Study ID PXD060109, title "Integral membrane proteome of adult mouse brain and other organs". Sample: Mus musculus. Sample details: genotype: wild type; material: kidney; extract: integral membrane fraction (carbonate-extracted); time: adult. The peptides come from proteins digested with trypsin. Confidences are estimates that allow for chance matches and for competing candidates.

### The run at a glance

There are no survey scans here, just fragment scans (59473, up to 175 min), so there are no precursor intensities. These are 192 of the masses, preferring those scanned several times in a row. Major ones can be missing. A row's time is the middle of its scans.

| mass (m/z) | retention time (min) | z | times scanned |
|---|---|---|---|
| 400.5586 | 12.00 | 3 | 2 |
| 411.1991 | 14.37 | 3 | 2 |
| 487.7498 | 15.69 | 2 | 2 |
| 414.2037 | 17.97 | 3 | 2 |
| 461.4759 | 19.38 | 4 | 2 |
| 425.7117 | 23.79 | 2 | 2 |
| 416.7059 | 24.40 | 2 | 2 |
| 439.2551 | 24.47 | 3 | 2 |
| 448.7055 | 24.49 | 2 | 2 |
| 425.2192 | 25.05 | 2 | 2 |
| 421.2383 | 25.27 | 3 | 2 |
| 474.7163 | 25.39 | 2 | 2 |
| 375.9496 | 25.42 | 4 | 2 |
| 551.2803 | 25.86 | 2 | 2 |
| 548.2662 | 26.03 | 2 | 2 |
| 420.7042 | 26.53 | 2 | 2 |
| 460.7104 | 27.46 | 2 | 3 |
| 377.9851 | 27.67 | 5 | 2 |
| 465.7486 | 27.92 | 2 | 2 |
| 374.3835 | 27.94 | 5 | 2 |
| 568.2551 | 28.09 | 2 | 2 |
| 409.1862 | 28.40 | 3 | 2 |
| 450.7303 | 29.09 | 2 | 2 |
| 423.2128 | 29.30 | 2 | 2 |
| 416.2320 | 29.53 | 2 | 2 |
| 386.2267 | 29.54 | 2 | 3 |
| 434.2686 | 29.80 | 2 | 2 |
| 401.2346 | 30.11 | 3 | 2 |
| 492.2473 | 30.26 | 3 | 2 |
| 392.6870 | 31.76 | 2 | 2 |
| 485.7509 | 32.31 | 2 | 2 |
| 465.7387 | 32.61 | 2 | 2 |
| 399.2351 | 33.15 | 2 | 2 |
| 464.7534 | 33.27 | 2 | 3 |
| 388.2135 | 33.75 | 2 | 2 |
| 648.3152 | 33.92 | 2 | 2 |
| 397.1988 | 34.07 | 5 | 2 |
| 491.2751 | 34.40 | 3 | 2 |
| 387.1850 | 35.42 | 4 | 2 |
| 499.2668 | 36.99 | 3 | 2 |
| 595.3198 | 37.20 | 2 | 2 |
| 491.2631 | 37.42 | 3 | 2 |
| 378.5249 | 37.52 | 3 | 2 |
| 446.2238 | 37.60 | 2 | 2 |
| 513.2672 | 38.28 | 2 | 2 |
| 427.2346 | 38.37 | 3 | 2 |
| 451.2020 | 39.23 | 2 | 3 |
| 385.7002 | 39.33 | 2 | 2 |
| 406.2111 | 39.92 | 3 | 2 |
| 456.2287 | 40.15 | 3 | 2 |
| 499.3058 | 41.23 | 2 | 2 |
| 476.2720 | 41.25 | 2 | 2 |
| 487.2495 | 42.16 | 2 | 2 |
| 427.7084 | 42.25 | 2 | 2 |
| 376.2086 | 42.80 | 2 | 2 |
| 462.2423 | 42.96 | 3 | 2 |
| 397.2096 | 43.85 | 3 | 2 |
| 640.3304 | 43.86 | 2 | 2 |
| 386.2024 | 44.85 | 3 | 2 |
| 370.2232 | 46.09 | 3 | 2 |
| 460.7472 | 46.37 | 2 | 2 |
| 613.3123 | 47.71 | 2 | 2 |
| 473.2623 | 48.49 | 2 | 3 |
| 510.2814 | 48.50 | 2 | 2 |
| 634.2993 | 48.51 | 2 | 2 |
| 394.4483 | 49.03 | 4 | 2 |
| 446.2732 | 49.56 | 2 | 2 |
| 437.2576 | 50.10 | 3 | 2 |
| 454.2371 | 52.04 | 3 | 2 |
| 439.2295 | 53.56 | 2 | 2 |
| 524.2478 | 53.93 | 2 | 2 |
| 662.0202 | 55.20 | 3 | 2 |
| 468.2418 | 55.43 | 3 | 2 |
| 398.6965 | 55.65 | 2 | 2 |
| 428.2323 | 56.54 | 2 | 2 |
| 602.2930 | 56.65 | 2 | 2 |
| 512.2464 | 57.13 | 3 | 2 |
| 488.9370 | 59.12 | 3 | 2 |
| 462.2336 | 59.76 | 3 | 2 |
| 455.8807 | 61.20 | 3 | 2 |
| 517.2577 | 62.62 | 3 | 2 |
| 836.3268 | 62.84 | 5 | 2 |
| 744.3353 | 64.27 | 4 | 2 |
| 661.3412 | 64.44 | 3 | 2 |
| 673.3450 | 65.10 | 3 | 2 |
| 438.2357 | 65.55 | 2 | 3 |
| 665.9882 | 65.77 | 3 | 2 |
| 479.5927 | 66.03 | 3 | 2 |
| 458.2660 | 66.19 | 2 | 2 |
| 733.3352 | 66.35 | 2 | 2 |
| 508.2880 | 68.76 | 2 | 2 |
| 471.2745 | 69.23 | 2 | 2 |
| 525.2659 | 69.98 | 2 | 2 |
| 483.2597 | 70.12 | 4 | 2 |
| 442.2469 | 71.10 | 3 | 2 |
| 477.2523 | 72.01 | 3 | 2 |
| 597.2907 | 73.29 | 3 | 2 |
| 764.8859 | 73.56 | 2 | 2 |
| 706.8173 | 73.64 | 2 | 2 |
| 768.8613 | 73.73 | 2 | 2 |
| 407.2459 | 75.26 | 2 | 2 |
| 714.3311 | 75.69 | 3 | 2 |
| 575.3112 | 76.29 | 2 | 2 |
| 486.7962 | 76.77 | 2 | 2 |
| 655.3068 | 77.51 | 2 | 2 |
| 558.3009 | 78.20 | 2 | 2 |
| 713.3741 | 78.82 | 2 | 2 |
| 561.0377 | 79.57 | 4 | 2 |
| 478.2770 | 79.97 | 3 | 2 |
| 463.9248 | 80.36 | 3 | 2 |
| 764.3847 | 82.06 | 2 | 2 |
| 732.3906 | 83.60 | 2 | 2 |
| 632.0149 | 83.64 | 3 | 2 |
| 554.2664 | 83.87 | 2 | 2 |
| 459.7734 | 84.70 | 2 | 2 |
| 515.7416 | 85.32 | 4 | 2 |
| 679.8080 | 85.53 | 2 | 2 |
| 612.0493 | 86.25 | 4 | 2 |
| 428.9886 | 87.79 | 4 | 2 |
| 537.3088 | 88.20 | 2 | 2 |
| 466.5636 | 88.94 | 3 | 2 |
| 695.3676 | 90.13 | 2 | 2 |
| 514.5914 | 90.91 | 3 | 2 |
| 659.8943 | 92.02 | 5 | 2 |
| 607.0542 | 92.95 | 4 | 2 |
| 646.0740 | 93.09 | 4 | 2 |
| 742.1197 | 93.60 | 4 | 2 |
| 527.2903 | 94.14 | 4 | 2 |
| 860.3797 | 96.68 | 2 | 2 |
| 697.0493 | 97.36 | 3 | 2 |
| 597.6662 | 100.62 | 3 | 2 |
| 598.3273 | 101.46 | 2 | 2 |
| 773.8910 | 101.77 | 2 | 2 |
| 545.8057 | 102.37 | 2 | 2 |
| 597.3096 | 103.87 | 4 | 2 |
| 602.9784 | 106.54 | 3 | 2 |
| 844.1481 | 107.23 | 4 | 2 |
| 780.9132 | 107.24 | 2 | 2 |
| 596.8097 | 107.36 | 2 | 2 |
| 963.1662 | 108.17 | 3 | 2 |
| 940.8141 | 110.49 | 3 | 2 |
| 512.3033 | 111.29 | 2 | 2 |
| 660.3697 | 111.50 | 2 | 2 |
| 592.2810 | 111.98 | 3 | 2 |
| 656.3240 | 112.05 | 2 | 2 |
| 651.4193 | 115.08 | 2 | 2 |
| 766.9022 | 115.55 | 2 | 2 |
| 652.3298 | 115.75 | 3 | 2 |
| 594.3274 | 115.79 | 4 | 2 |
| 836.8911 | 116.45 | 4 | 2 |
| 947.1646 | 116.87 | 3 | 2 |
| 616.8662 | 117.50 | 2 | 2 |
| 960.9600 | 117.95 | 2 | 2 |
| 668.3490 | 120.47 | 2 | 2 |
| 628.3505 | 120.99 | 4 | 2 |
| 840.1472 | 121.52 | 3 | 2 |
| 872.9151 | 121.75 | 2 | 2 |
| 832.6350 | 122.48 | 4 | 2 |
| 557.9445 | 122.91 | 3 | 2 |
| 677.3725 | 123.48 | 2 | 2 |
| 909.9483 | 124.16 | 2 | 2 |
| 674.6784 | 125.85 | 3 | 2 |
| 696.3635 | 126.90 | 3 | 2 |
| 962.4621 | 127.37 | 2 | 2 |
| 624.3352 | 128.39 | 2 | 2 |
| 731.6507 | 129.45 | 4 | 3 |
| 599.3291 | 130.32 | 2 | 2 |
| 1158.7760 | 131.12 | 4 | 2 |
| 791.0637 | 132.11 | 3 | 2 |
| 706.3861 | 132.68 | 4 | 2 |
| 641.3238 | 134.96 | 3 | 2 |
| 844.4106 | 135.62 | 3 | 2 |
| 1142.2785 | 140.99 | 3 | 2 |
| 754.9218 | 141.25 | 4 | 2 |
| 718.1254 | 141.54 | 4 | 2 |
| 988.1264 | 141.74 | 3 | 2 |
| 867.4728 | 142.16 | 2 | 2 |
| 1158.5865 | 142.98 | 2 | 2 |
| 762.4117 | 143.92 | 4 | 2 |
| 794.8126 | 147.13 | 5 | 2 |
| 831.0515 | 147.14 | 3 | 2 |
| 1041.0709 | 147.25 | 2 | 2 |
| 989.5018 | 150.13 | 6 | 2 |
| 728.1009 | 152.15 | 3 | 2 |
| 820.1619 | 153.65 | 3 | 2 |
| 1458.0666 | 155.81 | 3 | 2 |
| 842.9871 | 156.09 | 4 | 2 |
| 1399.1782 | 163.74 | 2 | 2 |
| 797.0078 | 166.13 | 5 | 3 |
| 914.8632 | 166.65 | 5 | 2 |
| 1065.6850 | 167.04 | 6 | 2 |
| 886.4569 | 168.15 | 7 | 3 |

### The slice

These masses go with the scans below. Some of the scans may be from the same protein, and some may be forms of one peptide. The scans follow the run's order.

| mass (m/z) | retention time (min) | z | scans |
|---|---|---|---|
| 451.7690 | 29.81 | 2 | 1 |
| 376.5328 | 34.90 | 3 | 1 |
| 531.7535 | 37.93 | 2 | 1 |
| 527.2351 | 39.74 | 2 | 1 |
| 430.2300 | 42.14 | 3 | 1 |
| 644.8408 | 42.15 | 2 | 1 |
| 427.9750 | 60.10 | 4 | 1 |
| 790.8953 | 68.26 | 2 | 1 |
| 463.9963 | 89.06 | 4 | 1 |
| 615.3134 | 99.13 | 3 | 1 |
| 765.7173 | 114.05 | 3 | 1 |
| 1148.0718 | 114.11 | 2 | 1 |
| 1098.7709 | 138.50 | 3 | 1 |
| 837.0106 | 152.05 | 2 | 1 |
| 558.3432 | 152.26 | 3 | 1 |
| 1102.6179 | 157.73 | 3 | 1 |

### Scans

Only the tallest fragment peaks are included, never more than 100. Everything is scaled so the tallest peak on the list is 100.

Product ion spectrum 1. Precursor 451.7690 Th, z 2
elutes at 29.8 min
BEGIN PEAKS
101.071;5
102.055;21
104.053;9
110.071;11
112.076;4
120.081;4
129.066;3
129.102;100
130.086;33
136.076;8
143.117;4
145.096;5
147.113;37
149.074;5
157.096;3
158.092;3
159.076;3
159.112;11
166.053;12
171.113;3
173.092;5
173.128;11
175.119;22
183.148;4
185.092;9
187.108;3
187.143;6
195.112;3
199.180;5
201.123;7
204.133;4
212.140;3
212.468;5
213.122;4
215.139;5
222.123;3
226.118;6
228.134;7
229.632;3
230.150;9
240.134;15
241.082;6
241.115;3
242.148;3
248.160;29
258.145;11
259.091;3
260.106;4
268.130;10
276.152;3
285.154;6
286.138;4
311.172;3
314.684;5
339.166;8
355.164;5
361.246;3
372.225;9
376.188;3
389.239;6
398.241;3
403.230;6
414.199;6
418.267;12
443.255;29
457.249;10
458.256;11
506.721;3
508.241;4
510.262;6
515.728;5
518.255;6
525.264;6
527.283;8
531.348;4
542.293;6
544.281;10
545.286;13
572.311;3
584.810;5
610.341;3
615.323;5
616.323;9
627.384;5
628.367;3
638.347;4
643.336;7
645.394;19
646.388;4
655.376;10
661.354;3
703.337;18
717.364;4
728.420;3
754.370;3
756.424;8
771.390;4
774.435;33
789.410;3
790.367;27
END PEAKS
Assignment: KENLGITK
Estimated confidence: 99%
Alternatives: n/a
From: Solute carrier organic anion transporter family member 1A1 (Slco1a1, Q9QXZ6)
Explained peaks: 102.055 E immonium | 129.102 y1-H2O | 130.086 y1-NH3 | 147.113 y1 | 201.123 y4-NH3 2+ | 230.150 a2 | 240.134 b2-H2O | 241.115 b2-NH3 | 248.160 y2 | 258.145 b2 | 285.154 int NLG | 314.684 y6-NH3 2+ | 355.164 b3-NH3 | 361.246 y3 | 398.241 int NLGI | 414.199 int ENLG | 418.267 y4 | 443.255 precursor-NH3 2+ | 525.264 b5-NH3 | 531.348 y5 | 542.293 b5 | 627.384 y6-H2O | 628.367 y6-NH3 | 638.347 b6-NH3 | 645.394 y6 | 655.376 b6 | 756.424 b7 | 774.435 y7
Probably mixed in: LSGQDVER/2 at m/z 452.23, with 175.119 y1 | 403.230 y3 | 518.255 y4 | 703.337 y6 | 790.367 y7

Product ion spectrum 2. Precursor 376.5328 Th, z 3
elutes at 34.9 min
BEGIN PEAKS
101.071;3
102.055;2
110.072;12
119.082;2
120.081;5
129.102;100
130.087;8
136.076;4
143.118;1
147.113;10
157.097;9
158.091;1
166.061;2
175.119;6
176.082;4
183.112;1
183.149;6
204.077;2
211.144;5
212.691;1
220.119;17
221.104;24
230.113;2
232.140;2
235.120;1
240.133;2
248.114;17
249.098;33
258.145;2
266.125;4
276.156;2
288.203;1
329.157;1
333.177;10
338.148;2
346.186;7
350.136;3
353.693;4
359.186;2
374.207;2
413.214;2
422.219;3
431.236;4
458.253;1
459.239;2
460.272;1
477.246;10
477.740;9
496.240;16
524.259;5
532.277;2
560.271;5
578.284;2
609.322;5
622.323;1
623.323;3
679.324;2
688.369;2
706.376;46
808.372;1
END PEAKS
Assignment: GVQHPLYGEK
Estimated confidence: 99%
Alternatives: n/a
From: Solute carrier organic anion transporter family member 1A1 (Slco1a1, Q9QXZ6)
Explained peaks: 101.071 Q immonium | 102.055 E immonium | 110.072 H immonium | 129.102 a2 | 130.087 y1-NH3 | 136.076 Y immonium | 147.113 y1 | 157.097 b2 | 183.149 int PL-CO | 211.144 int PL | 235.120 int HP | 258.145 y2-H2O | 266.125 int QH | 276.156 y2 | 333.177 y3 | 350.136 int YGE | 353.693 y6 2+ | 374.207 int PLY | 413.214 y7-H2O 2+ | 422.219 b4 | 477.246 y8-H2O 2+ | 477.740 y8-NH3 2+ | 496.240 y4 | 560.271 int PLYGE | 609.322 y5 | 688.369 y6-H2O | 706.376 y6

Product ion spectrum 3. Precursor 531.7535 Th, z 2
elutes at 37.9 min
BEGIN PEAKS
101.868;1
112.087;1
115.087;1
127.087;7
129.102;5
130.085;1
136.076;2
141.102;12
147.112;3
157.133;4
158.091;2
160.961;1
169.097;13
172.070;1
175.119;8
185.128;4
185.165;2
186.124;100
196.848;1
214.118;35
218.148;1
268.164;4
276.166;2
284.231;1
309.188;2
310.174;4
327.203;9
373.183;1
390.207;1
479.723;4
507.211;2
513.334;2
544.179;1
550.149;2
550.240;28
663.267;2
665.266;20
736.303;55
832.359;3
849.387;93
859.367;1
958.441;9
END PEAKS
Assignment: NVLADC[Carbamidomethyl]NTR
Estimated confidence: 99%
Alternatives: n/a
From: Solute carrier organic anion transporter family member 1A1 (Slco1a1, Q9QXZ6)
Explained peaks: 112.087 R-NH3 immonium | 157.133 int LA-CO | 158.091 y1-NH3 | 175.119 y1 | 185.128 int LA | 186.124 a2 | 214.118 b2 | 276.166 y2 | 309.188 b3-H2O | 310.174 b3-NH3 | 327.203 b3 | 373.183 y3-NH3 | 390.207 y3 | 550.240 y4 | 665.266 y5 | 736.303 y6 | 832.359 y7-NH3 | 849.387 y7

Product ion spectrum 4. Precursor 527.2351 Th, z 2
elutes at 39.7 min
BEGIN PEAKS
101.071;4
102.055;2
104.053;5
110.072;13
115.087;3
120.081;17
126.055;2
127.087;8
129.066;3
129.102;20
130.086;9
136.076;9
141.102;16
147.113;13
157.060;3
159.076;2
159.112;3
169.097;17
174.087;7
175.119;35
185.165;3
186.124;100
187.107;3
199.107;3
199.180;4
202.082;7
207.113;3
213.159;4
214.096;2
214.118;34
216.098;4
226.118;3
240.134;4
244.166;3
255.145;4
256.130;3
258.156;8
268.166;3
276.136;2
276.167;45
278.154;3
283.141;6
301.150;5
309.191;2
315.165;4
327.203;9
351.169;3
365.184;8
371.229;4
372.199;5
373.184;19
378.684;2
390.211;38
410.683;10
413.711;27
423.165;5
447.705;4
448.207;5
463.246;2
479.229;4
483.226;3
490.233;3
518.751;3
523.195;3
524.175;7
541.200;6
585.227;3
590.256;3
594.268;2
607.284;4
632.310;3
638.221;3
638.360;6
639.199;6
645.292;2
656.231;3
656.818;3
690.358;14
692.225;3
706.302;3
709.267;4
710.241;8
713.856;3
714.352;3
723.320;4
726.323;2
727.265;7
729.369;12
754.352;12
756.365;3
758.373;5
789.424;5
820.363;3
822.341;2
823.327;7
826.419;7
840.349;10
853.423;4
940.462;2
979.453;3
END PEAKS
Against scan 3, this peptide measures about 9.04 Da lighter. Recurring here: scan 3's b2, b3, y1, y2 and y3. Shifted by that mass: scan 3's y4 to 541.200, y5 to 656.231, y6 to 727.265, y7 to 840.349.
Assignment: NVLADC[Trioxidation]NTR
Estimated confidence: 90%
Alternatives: n/a
From: Solute carrier organic anion transporter family member 1A1 (Slco1a1, Q9QXZ6)
Explained peaks: 175.119 y1 | 185.165 int VL-CO | 186.124 a2 | 213.159 int VL | 214.118 b2 | 216.098 int NT | 258.156 y2-H2O | 276.167 y2 | 309.191 b3-H2O | 327.203 b3 | 372.199 y3-H2O | 373.184 y3-NH3 | 390.211 y3 | 523.195 y4-H2O | 524.175 y4-NH3 | 541.200 y4 | 638.221 y5-H2O | 639.199 y5-NH3 | 656.231 y5 | 710.241 y6-NH3 | 727.265 y6 | 822.341 y7-H2O | 823.327 y7-NH3 | 840.349 y7

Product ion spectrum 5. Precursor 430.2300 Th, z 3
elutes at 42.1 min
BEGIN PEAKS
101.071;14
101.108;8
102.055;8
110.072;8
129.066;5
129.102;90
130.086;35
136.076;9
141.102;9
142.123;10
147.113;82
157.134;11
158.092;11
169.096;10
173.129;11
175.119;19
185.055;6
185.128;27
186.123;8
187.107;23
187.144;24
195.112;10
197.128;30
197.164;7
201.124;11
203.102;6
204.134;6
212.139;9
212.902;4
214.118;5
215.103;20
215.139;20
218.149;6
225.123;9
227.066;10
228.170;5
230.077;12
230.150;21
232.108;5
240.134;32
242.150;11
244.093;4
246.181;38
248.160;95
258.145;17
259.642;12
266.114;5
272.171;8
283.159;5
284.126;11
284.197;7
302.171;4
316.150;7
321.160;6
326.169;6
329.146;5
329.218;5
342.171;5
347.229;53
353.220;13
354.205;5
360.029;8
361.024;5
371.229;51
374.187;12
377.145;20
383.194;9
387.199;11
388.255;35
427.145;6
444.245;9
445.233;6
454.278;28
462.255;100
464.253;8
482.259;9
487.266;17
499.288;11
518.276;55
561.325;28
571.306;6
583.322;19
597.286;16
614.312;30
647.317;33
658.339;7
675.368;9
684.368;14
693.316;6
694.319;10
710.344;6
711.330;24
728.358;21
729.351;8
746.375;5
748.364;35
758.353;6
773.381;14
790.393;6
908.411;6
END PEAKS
Assignment: KELQDNVDVTK
Estimated confidence: 99%
Alternatives: n/a
From: Solute carrier organic anion transporter family member 1A1 (Slco1a1, Q9QXZ6)
Explained peaks: 101.071 Q immonium | 101.108 a1 | 102.055 E immonium | 129.102 y1-H2O | 130.086 y1-NH3 | 147.113 y1 | 173.129 int VT-CO | 186.123 int NV-CO | 187.107 int VD-CO | 201.124 int VT | 214.118 int NV | 215.103 int VD | 230.077 int DN | 230.150 a2 | 240.134 b2-H2O | 242.150 int LQ | 244.093 int QD | 248.160 y2 | 258.145 b2 | 316.150 int DVT | 329.146 int DNV | 329.218 y3-H2O | 347.229 y3 | 353.220 b3-H2O | 354.205 b3-NH3 | 371.229 b3 | 444.245 y4-H2O | 445.233 y4-NH3 | 462.255 y4 | 482.259 b4-NH3 | 499.288 b4 | 561.325 y5 | 597.286 b5-NH3 | 614.312 b5 | 658.339 y6-NH3 | 675.368 y6 | 710.344 b6-H2O | 711.330 b6-NH3 | 728.358 b6 | 790.393 y7

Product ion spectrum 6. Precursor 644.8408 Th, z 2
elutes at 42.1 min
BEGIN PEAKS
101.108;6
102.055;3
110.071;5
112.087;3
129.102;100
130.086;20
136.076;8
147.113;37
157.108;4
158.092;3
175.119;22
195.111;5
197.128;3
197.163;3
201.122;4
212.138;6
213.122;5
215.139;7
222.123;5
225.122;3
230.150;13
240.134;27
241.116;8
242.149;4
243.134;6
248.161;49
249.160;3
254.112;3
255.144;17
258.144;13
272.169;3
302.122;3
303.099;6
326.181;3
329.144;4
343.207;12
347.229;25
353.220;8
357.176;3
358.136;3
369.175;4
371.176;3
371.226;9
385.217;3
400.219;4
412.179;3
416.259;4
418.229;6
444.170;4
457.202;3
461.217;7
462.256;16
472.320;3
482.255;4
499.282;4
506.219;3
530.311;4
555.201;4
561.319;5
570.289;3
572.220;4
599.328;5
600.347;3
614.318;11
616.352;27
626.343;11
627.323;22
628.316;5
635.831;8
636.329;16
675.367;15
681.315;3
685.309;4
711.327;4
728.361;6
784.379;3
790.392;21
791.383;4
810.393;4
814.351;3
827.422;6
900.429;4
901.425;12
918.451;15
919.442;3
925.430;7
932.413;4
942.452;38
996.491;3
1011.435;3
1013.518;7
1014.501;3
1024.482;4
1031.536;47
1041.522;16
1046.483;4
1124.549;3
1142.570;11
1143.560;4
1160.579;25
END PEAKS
The same neutral mass as scan 5, at another charge and at about the same time. The peaks in common include that scan's b6, y1, y2, y3, y4, y5, y6 and y7.
Assignment: KELQDNVDVTK
Estimated confidence: 99%
Alternatives: n/a
From: Solute carrier organic anion transporter family member 1A1 (Slco1a1, Q9QXZ6)
Explained peaks: 101.108 a1 | 102.055 E immonium | 129.102 y1-H2O | 130.086 y1-NH3 | 147.113 y1 | 201.122 int VT | 215.139 int EL-CO | 225.122 int EL-H2O | 230.150 a2 | 240.134 b2-H2O | 241.116 b2-NH3 | 242.149 int LQ | 243.134 int EL | 248.161 y2 | 258.144 b2 | 329.144 int DNV | 347.229 y3 | 353.220 b3-H2O | 357.176 int LQD | 358.136 int QDN | 371.226 b3 | 444.170 int DNVD | 457.202 int QDNV | 462.256 y4 | 482.255 b4-NH3 | 499.282 b4 | 561.319 y5 | 614.318 b5 | 635.831 precursor-H2O 2+ | 636.329 precursor-NH3 2+ | 675.367 y6 | 711.327 b6-NH3 | 728.361 b6 | 790.392 y7 | 810.393 b7-NH3 | 827.422 b7 | 901.425 y8-NH3 | 918.451 y8 | 925.430 b8-NH3 | 942.452 b8 | 1013.518 y9-H2O | 1014.501 y9-NH3 | 1024.482 b9-NH3 | 1031.536 y9 | 1041.522 b9 | 1124.549 b10-H2O | 1142.570 b10 | 1143.560 y10-NH3 | 1160.579 y10

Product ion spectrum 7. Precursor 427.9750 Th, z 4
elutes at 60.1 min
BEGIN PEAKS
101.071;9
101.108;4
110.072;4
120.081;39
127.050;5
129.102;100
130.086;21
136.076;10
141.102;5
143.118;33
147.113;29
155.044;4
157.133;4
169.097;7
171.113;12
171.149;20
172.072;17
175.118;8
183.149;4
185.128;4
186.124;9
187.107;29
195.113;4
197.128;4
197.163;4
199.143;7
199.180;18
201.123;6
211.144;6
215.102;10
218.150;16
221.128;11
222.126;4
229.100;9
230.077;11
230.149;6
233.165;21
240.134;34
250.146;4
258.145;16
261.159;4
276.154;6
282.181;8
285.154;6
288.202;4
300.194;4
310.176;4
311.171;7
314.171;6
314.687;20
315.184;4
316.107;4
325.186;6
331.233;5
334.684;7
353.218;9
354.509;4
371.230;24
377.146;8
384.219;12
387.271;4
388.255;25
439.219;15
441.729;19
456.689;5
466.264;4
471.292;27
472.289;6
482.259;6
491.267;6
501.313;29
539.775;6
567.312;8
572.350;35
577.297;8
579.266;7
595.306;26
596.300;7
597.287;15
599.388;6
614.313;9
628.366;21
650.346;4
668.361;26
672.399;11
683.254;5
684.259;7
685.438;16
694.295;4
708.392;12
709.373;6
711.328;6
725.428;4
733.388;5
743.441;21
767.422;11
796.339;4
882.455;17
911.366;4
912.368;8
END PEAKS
Against scan 5, the neutral mass is about 420.20 Da heavier. Shared peaks include that scan's b2, b3, b5 and y1. Shifted by that mass: that scan's y2 to 668.361 (y5 here), y3 to 767.422 (y6 here), y4 to 882.455 (y7 here).
Assignment: KELQDNVDVTKYEK
Estimated confidence: 99%
Alternatives: n/a
From: Solute carrier organic anion transporter family member 1A1 (Slco1a1, Q9QXZ6)
Explained peaks: 101.071 Q immonium | 101.108 a1 | 129.102 y1-H2O | 130.086 y1-NH3 | 136.076 Y immonium | 147.113 y1 | 230.149 a2 | 240.134 b2-H2O | 250.146 b4 2+ | 258.145 b2 | 276.154 y2 | 314.171 int VDV | 334.684 y5 2+ | 353.218 b3-H2O | 371.230 b3 | 384.219 y6 2+ | 439.219 y3 | 441.729 y7 2+ | 482.259 b4-NH3 | 491.267 y8 2+ | 539.775 y9-NH3 2+ | 567.312 y4 | 596.300 b5-H2O | 597.287 b5-NH3 | 614.313 b5 | 650.346 y5-H2O | 668.361 y5 | 711.328 b6-NH3 | 767.422 y6 | 882.455 y7

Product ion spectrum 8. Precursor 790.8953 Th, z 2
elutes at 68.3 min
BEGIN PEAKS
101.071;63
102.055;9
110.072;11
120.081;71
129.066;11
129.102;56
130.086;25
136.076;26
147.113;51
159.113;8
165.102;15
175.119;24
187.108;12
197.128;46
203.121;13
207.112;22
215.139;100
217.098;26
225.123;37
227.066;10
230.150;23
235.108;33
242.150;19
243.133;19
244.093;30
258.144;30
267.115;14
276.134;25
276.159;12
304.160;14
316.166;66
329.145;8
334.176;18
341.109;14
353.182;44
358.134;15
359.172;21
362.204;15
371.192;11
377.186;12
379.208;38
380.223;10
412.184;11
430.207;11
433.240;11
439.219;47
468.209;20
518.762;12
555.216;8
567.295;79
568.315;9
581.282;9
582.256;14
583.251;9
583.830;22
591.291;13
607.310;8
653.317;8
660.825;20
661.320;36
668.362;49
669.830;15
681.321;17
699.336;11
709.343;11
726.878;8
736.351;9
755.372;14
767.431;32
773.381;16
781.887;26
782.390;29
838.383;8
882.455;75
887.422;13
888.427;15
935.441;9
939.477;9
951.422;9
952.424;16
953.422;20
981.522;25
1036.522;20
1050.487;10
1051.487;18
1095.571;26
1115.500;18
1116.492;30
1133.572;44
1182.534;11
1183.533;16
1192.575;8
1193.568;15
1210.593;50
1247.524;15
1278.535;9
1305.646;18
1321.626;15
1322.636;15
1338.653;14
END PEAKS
Against scan 7, the neutral mass is about 128.09 Da lighter. Recurring here: scan 7's y1, y2, y3, y5, y6 and y7. Shifted by that mass: scan 7's b3 to 243.133 (b2 here).
Assignment: ELQDNVDVTKYEK
Estimated confidence: 99%
Alternatives: n/a
From: Solute carrier organic anion transporter family member 1A1 (Slco1a1, Q9QXZ6)
Explained peaks: 101.071 Q immonium | 102.055 a1 | 129.102 y1-H2O | 130.086 y1-NH3 | 136.076 Y immonium | 147.113 y1 | 215.139 a2 | 225.123 b2-H2O | 230.150 int TK | 242.150 int LQ | 243.133 b2 | 244.093 int QD | 258.144 y2-H2O | 276.159 y2 | 329.145 int DNV | 353.182 b3-H2O | 358.134 int QDN | 371.192 b3 | 439.219 y3 | 468.209 b4-H2O | 582.256 b5-H2O | 653.317 b11 2+ | 660.825 y11-H2O 2+ | 661.320 y11-NH3 2+ | 668.362 y5 | 669.830 y11 2+ | 681.321 b6-H2O | 699.336 b6 | 767.431 y6 | 781.887 precursor-H2O 2+ | 782.390 precursor-NH3 2+ | 882.455 y7 | 981.522 y8 | 1095.571 y9 | 1192.575 y10-H2O | 1193.568 y10-NH3 | 1210.593 y10 | 1305.646 b11 | 1321.626 y11-NH3 | 1322.636 y11-NH3 13C | 1338.653 y11

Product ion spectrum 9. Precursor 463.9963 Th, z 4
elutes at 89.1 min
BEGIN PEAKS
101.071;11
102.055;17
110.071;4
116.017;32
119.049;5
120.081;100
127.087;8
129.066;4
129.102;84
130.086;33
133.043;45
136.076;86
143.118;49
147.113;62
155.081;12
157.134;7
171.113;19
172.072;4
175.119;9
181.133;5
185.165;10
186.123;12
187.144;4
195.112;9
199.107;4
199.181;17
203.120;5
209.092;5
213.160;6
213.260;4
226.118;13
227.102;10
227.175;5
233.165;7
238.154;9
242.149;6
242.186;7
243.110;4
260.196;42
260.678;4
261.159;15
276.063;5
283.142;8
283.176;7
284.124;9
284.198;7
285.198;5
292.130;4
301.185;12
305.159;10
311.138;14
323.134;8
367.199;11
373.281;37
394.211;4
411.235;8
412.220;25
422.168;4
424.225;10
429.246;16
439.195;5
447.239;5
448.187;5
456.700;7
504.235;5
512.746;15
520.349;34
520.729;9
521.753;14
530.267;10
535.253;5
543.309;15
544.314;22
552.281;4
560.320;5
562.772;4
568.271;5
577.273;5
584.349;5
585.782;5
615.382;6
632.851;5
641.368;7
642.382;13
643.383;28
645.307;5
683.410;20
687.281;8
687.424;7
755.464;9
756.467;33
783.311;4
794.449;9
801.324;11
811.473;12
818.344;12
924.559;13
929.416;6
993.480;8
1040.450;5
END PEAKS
Assignment: KGPEC[Carbamidomethyl]DNKLQYFLIK
Estimated confidence: 99%
Alternatives: n/a
From: Solute carrier organic anion transporter family member 1A1 (Slco1a1, Q9QXZ6)
Explained peaks: 101.071 Q immonium | 102.055 E immonium | 120.081 F immonium | 127.087 int GP-CO | 129.102 y1-H2O | 130.086 y1-NH3 | 133.043 C(cam) immonium | 136.076 Y immonium | 147.113 y1 | 155.081 int GP | 186.123 b2 | 187.144 y3 2+ | 199.107 int PE-CO | 199.181 int LI-CO | 209.092 int PE-H2O | 227.102 int PE | 227.175 int LI | 233.165 int FL-CO | 242.149 int LQ | 242.186 y2-H2O | 260.196 y2 | 260.678 y4 2+ | 261.159 int FL | 276.063 int C[Carbamidomethyl]D | 283.142 int YF-CO | 283.176 b3 | 284.124 int GPE | 292.130 int QY | 311.138 int YF | 373.281 y3 | 394.211 b4-H2O | 412.220 b4 | 424.225 int YFL | 439.195 int QYF | 456.700 b8-NH3 2+ | 512.746 b9-H2O 2+ | 520.349 y4 | 521.753 b9 2+ | 552.281 int LQYF | 577.273 b10-NH3 2+ | 585.782 b10 2+ | 632.851 y10-NH3 2+ | 641.368 y10 2+ | 683.410 y5 | 687.281 b6 | 783.311 b7-H2O | 794.449 y6-NH3 | 801.324 b7 | 811.473 y6 | 924.559 y7 | 929.416 b8
Probably mixed in: GLLVLEGPK/2 at m/z 463.29, with 171.113 b2 | 284.198 b3 | 301.185 y3 | 642.382 y6 | 755.464 y7

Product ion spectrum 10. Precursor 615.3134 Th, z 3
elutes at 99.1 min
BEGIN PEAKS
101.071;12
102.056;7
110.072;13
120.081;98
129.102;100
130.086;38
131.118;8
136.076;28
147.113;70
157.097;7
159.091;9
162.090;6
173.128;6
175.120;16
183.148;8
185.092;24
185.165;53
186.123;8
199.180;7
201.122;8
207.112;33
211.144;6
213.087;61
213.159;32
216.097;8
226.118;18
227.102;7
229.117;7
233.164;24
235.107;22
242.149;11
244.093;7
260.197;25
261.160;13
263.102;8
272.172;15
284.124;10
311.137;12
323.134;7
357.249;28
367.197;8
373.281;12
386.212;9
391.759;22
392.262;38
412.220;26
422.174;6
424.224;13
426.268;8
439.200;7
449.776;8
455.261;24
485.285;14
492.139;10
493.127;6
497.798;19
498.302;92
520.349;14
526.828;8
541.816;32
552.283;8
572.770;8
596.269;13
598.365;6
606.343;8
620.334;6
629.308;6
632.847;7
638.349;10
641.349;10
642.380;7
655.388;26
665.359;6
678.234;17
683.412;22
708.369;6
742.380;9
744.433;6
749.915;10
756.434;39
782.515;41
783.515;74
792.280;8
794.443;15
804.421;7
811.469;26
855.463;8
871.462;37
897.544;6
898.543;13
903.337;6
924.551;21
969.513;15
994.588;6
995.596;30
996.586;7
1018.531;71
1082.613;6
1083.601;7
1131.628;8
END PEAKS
Against scan 9, the neutral mass is about 9.04 Da lighter. The peaks in common include scan 9's b4, y1, y2, y3, y4, y5, y6 and y7. Moved by the same mass: that scan's b6 to 678.234, b7 to 792.280.
Assignment: KGPEC[Trioxidation]DNKLQYFLIK
Estimated confidence: 80%
Alternatives: n/a
From: Solute carrier organic anion transporter family member 1A1 (Slco1a1, Q9QXZ6), if the peptide is right
Explained peaks: 101.071 Q immonium | 102.056 E immonium | 120.081 F immonium | 129.102 y1-H2O | 130.086 y1-NH3 | 136.076 Y immonium | 147.113 y1 | 186.123 b2 | 260.197 y2 | 284.124 int GPE | 373.281 y3 | 412.220 b4 | 424.224 int YFL | 439.200 int QYF | 520.349 y4 | 526.828 y8 2+ | 552.283 int LQYF | 632.847 y10-NH3 2+ | 678.234 b6 | 683.412 y5 | 792.280 b7 | 794.443 y6-NH3 | 811.469 y6 | 924.551 y7

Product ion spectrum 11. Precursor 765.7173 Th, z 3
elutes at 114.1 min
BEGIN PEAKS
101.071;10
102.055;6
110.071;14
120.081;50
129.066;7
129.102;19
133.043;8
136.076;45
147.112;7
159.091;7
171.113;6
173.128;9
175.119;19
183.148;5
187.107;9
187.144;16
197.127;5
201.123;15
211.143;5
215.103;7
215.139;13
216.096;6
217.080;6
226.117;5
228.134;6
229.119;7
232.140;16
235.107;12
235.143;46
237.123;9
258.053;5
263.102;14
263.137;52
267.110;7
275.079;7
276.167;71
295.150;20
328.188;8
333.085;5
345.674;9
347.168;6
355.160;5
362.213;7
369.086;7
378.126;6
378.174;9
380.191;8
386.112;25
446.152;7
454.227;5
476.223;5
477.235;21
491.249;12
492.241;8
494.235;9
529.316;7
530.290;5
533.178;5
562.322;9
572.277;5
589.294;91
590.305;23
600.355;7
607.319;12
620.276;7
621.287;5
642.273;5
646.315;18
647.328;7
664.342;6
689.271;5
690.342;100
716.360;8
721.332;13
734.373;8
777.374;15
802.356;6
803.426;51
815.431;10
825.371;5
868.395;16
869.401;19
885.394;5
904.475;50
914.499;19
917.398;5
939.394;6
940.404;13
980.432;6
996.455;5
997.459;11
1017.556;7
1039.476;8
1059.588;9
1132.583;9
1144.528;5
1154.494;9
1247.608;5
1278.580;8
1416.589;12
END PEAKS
Assignment: VYVDIGSVNTDDLTITPTDTR
Estimated confidence: 99%
Alternatives: n/a
From: Solute carrier organic anion transporter family member 1A1 (Slco1a1, Q9QXZ6)
Explained peaks: 136.076 Y immonium | 171.113 int IG | 175.119 y1 | 187.107 int SV | 187.144 int LT-CO | 197.127 int LT-H2O | 201.123 int DI-CO | 215.103 int VD | 215.139 int LT | 216.096 int NT | 217.080 int TD | 229.119 int DI | 235.143 a2 | 263.137 b2 | 276.167 y2 | 295.150 y5 2+ | 328.188 int VDI | 345.674 y6 2+ | 446.152 int NTDD | 477.235 b4 | 491.249 int YVDI | 492.241 y4 | 589.294 y5 | 690.342 y6 | 716.360 b7-H2O | 734.373 b7 | 803.426 y7 | 815.431 b8-H2O | 904.475 y8 | 1017.556 y9 | 1132.583 y10 | 1247.608 y11 | 1278.580 b12

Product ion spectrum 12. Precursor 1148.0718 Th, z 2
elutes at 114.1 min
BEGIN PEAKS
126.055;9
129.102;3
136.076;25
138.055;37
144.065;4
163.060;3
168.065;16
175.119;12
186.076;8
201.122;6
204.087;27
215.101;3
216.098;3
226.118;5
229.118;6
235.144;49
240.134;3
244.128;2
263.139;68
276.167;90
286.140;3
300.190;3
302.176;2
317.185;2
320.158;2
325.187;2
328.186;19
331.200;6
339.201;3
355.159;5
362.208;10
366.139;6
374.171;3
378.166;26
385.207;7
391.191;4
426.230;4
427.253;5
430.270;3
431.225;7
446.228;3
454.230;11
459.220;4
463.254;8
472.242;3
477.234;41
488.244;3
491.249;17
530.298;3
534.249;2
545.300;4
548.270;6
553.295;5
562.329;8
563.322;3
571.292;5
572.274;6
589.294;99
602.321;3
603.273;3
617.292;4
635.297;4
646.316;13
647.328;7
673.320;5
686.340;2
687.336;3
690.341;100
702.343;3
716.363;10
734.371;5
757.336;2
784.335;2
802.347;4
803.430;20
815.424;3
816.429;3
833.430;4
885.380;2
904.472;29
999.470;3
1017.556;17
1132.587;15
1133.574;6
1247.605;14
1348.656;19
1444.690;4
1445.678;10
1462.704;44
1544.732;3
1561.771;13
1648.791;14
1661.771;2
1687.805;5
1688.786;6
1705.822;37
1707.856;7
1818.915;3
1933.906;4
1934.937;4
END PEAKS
The same neutral mass as scan 11, in a different charge state and at about the same time. Recurring here: scan 11's y2, y5, y6, y7, y8, y9, y10 and y11.
Assignment: VYVDIGSVNTDDLTITPTDTR
Estimated confidence: 99%
Alternatives: n/a
From: Solute carrier organic anion transporter family member 1A1 (Slco1a1, Q9QXZ6)
Explained peaks: 136.076 Y immonium | 175.119 y1 | 201.122 int DI-CO | 215.101 int VD | 216.098 int NT | 226.118 int GSV-H2O | 229.118 int DI | 235.144 a2 | 244.128 int GSV | 263.139 b2 | 276.167 y2 | 286.140 int DIG | 328.186 int VDI | 362.208 b3 | 374.171 y3-NH3 | 378.166 int YVD | 385.207 int VDIG | 391.191 y3 | 459.220 b4-H2O | 477.234 b4 | 491.249 int YVDI | 589.294 y5 | 673.320 y6-NH3 | 690.341 y6 | 716.363 b7-H2O | 734.371 b7 | 803.430 y7 | 815.424 b8-H2O | 904.472 y8 | 1017.556 y9 | 1132.587 y10 | 1247.605 y11 | 1348.656 y12 | 1444.690 y13-H2O | 1445.678 y13-NH3 | 1462.704 y13 | 1544.732 y14-NH3 | 1561.771 y14 | 1648.791 y15 | 1687.805 y16-H2O | 1688.786 y16-NH3 | 1705.822 y16 | 1818.915 y17

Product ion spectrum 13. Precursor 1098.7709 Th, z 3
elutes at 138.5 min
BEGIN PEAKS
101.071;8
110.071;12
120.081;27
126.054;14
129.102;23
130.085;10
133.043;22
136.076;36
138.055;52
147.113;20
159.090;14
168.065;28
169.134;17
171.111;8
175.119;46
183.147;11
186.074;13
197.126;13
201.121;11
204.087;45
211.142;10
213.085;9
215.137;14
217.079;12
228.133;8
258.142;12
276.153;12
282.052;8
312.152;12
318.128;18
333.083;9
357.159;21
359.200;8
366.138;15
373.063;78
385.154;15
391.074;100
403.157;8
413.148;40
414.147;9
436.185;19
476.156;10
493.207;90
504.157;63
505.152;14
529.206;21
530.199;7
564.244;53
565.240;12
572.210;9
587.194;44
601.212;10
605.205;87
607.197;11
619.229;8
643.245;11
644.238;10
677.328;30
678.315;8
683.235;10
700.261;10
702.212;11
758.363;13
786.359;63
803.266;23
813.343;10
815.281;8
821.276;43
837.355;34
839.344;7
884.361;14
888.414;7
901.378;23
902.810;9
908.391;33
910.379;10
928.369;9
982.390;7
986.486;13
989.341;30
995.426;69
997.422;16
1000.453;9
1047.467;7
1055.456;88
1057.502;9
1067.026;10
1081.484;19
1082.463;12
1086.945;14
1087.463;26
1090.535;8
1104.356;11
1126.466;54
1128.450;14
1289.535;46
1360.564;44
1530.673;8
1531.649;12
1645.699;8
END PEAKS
Assignment: C[Pyro-carbamidomethyl]SC[Carbamidomethyl]LTDTWDPVC[Carbamidomethyl]GDNGLAYMSAC[Carbamidomethyl]LAGC[Carbamidomethyl]EK
Estimated confidence: 75%
Alternatives: n/a
From: Solute carrier organic anion transporter family member 1A1 (Slco1a1, Q9QXZ6), if the peptide is right
Explained peaks: 129.102 y1-H2O | 130.085 y1-NH3 | 133.043 C(cam) immonium | 136.076 Y immonium | 147.113 y1 | 159.090 W immonium | 169.134 int PV-CO | 171.111 int GL | 197.126 int PV | 213.085 int DP | 215.137 int LT | 217.079 int TD | 258.142 y2-H2O | 276.153 y2 | 318.128 int TDT | 333.083 int C[Carbamidomethyl]GD | 357.159 int PVC[Carbamidomethyl] | 373.063 b3-H2O | 391.074 b3 | 436.185 y3 | 493.207 y4 | 504.157 b4 | 529.206 int PVC[Carbamidomethyl]GD | 564.244 y5 | 587.194 b5-H2O | 605.205 b5 | 643.245 int PVC[Carbamidomethyl]GDN | 677.328 y6 | 803.266 b7-H2O | 821.276 b7 | 837.355 y7 | 908.391 y8 | 989.341 b8-H2O | 995.426 y9 | 1126.466 y10 | 1289.535 y11 | 1360.564 y12 | 1530.673 y14

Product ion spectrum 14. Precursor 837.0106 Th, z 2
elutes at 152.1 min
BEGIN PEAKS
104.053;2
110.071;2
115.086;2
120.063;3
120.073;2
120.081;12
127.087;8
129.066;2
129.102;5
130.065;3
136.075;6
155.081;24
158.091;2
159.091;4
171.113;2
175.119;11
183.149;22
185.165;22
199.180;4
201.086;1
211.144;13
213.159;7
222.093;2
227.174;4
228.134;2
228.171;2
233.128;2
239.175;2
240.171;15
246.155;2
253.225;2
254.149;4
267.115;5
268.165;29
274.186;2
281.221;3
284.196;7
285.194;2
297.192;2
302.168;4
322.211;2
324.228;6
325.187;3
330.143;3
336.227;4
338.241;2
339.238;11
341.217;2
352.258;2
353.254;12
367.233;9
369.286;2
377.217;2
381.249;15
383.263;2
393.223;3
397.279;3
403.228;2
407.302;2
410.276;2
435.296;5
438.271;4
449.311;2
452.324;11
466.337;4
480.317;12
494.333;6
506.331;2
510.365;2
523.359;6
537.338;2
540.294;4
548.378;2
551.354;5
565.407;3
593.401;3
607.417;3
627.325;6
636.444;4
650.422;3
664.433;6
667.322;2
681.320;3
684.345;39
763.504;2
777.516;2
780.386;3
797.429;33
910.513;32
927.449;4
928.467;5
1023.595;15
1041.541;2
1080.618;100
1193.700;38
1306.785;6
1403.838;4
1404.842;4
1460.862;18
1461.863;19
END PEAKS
Assignment: IVGPIIGLLLGSFFAR
Estimated confidence: 99%
Alternatives: n/a
From: Solute carrier organic anion transporter family member 1A1 (Slco1a1, Q9QXZ6)
Explained peaks: 120.081 F immonium | 127.087 int GP-CO | 155.081 int GP | 158.091 y1-NH3 | 171.113 int IG | 175.119 y1 | 183.149 int PI-CO | 185.165 a2 | 199.180 int II-CO | 211.144 int PI | 213.159 b2 | 227.174 int II | 246.155 y2 | 254.149 int VGP | 268.165 int GPI | 284.196 int IIG | 324.228 int PII | 339.238 a4 | 367.233 b4 | 381.249 int GPII | 393.223 y3 | 397.279 int IIGL | 452.324 a5 | 480.317 b5 | 494.333 int PIIGL | 540.294 y4 | 565.407 a6 | 593.401 b6 | 607.417 int PIIGLL | 627.325 y5 | 650.422 b7 | 667.322 y6-NH3 | 684.345 y6 | 763.504 b8 | 797.429 y7 | 910.513 y8 | 1023.595 y9 | 1080.618 y10 | 1193.700 y11 | 1306.785 y12 | 1403.838 y13 | 1404.842 y13 13C | 1460.862 y14 | 1461.863 y14 13C
Probably mixed in: MYPLKPTWWFC[Carbamidomethyl]AFPYSLLIFVYDEVR/4 at m/z 836.17, with 274.186 y2 | 403.228 y3 | 681.320 y5 | 780.386 y6 | 927.449 y7

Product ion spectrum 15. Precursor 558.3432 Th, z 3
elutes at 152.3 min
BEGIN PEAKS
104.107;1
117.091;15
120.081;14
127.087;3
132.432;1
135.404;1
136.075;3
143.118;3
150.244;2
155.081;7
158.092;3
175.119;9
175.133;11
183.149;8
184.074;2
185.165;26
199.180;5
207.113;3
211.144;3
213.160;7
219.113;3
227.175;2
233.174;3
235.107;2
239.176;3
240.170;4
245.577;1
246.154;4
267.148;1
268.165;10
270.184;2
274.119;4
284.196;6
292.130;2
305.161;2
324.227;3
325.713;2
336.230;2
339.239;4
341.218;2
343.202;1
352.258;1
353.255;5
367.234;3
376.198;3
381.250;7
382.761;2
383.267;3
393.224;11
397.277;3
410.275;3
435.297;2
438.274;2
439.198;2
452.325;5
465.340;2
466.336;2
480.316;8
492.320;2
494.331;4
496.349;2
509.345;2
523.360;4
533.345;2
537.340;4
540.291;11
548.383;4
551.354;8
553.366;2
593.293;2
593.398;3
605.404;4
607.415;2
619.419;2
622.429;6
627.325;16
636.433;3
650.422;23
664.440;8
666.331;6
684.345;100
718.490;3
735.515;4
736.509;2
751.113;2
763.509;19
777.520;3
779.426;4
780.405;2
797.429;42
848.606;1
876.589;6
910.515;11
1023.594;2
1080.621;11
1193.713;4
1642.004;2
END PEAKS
The same neutral mass as scan 14, at another charge and at about the same time. Recurring here: that scan's y4, y5, y6, y7, y8, y9, y10 and y11.
Assignment: IVGPIIGLLLGSFFAR
Estimated confidence: 99%
Alternatives: n/a
From: Solute carrier organic anion transporter family member 1A1 (Slco1a1, Q9QXZ6)
Explained peaks: 120.081 F immonium | 127.087 int GP-CO | 155.081 int GP | 158.092 y1-NH3 | 175.119 y1 | 183.149 int PI-CO | 185.165 a2 | 199.180 int II-CO | 207.113 int SF-CO | 211.144 int PI | 213.160 b2 | 219.113 int FA | 227.175 int II | 235.107 int SF | 246.154 y2 | 268.165 int GPI | 270.184 b3 | 274.119 int GSF-H2O | 284.196 int IIG | 292.130 int GSF | 305.161 y5-H2O 2+ | 324.227 int PII | 339.239 a4 | 367.234 b4 | 376.198 y3-NH3 | 381.250 int GPII | 393.224 y3 | 439.198 int GSFF | 452.325 a5 | 480.316 b5 | 494.331 int PIIGL | 540.291 y4 | 593.398 b6 | 607.415 int PIIGLL | 622.429 a7 | 627.325 y5 | 650.422 b7 | 666.331 y6-H2O | 684.345 y6 | 735.515 a8 | 763.509 b8 | 779.426 y7-H2O | 780.405 y7-NH3 | 797.429 y7 | 876.589 b9 | 910.515 y8 | 1023.594 y9 | 1080.621 y10 | 1193.713 y11

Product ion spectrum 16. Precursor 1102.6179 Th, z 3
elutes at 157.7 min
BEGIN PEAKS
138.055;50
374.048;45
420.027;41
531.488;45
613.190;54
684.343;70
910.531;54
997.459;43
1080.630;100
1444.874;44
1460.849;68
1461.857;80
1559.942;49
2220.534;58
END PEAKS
Assignment: SENSPLYIGILEMGKIVGPIIGLLLGSFFAR isolated at M+1
Estimated confidence: 60%
Alternatives: n/a
From: Solute carrier organic anion transporter family member 1A1 (Slco1a1, Q9QXZ6), if the peptide is right
Explained peaks: 684.343 y6 | 910.531 y8 | 1080.630 y10 | 1460.849 y14 | 1461.857 y14 13C | 1559.942 y15

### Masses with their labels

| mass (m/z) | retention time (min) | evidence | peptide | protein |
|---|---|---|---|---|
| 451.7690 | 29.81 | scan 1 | KENLGITK | Slco1a1 |
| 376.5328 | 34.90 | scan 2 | GVQHPLYGEK | Slco1a1 |
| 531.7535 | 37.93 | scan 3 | NVLADC[Carbamidomethyl]NTR | Slco1a1 |
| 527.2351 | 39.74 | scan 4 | NVLADC[Trioxidation]NTR | Slco1a1 |
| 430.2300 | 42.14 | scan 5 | KELQDNVDVTK | Slco1a1 |
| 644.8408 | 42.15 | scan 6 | KELQDNVDVTK | Slco1a1 |
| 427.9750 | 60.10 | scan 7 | KELQDNVDVTKYEK | Slco1a1 |
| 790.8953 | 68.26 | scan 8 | ELQDNVDVTKYEK | Slco1a1 |
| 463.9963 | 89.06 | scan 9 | KGPEC[Carbamidomethyl]DNKLQYFLIK | Slco1a1 |
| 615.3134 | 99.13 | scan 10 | KGPEC[Trioxidation]DNKLQYFLIK (uncertain) | Slco1a1, if the peptide is right |
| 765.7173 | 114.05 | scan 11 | VYVDIGSVNTDDLTITPTDTR | Slco1a1 |
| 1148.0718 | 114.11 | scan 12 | VYVDIGSVNTDDLTITPTDTR | Slco1a1 |
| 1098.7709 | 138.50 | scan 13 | C[Pyro-carbamidomethyl]SC[Carbamidomethyl]LTDTWDPVC[Carbamidomethyl]GDNGLAYMSAC[Carbamidomethyl]LAGC[Carbamidomethyl]EK (uncertain) | Slco1a1, if the peptide is right |
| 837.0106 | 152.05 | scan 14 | IVGPIIGLLLGSFFAR | Slco1a1 |
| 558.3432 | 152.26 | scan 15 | IVGPIIGLLLGSFFAR | Slco1a1 |
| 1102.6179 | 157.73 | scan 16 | SENSPLYIGILEMGKIVGPIIGLLLGSFFAR isolated at M+1 (uncertain) | Slco1a1, if the peptide is right |

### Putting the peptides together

- Scans 1, 2, 3, 4, 5, 6, 7, 8, 9, 11, 12, 14 and 15: 9 peptides of Solute carrier organic anion transporter family member 1A1 (Slco1a1, Q9QXZ6). These scans cover residues 204-240, 273-286, 296-303, 424-442 and 502-516 of its 670 residues. Scans 10, 13 and 16 may belong here too.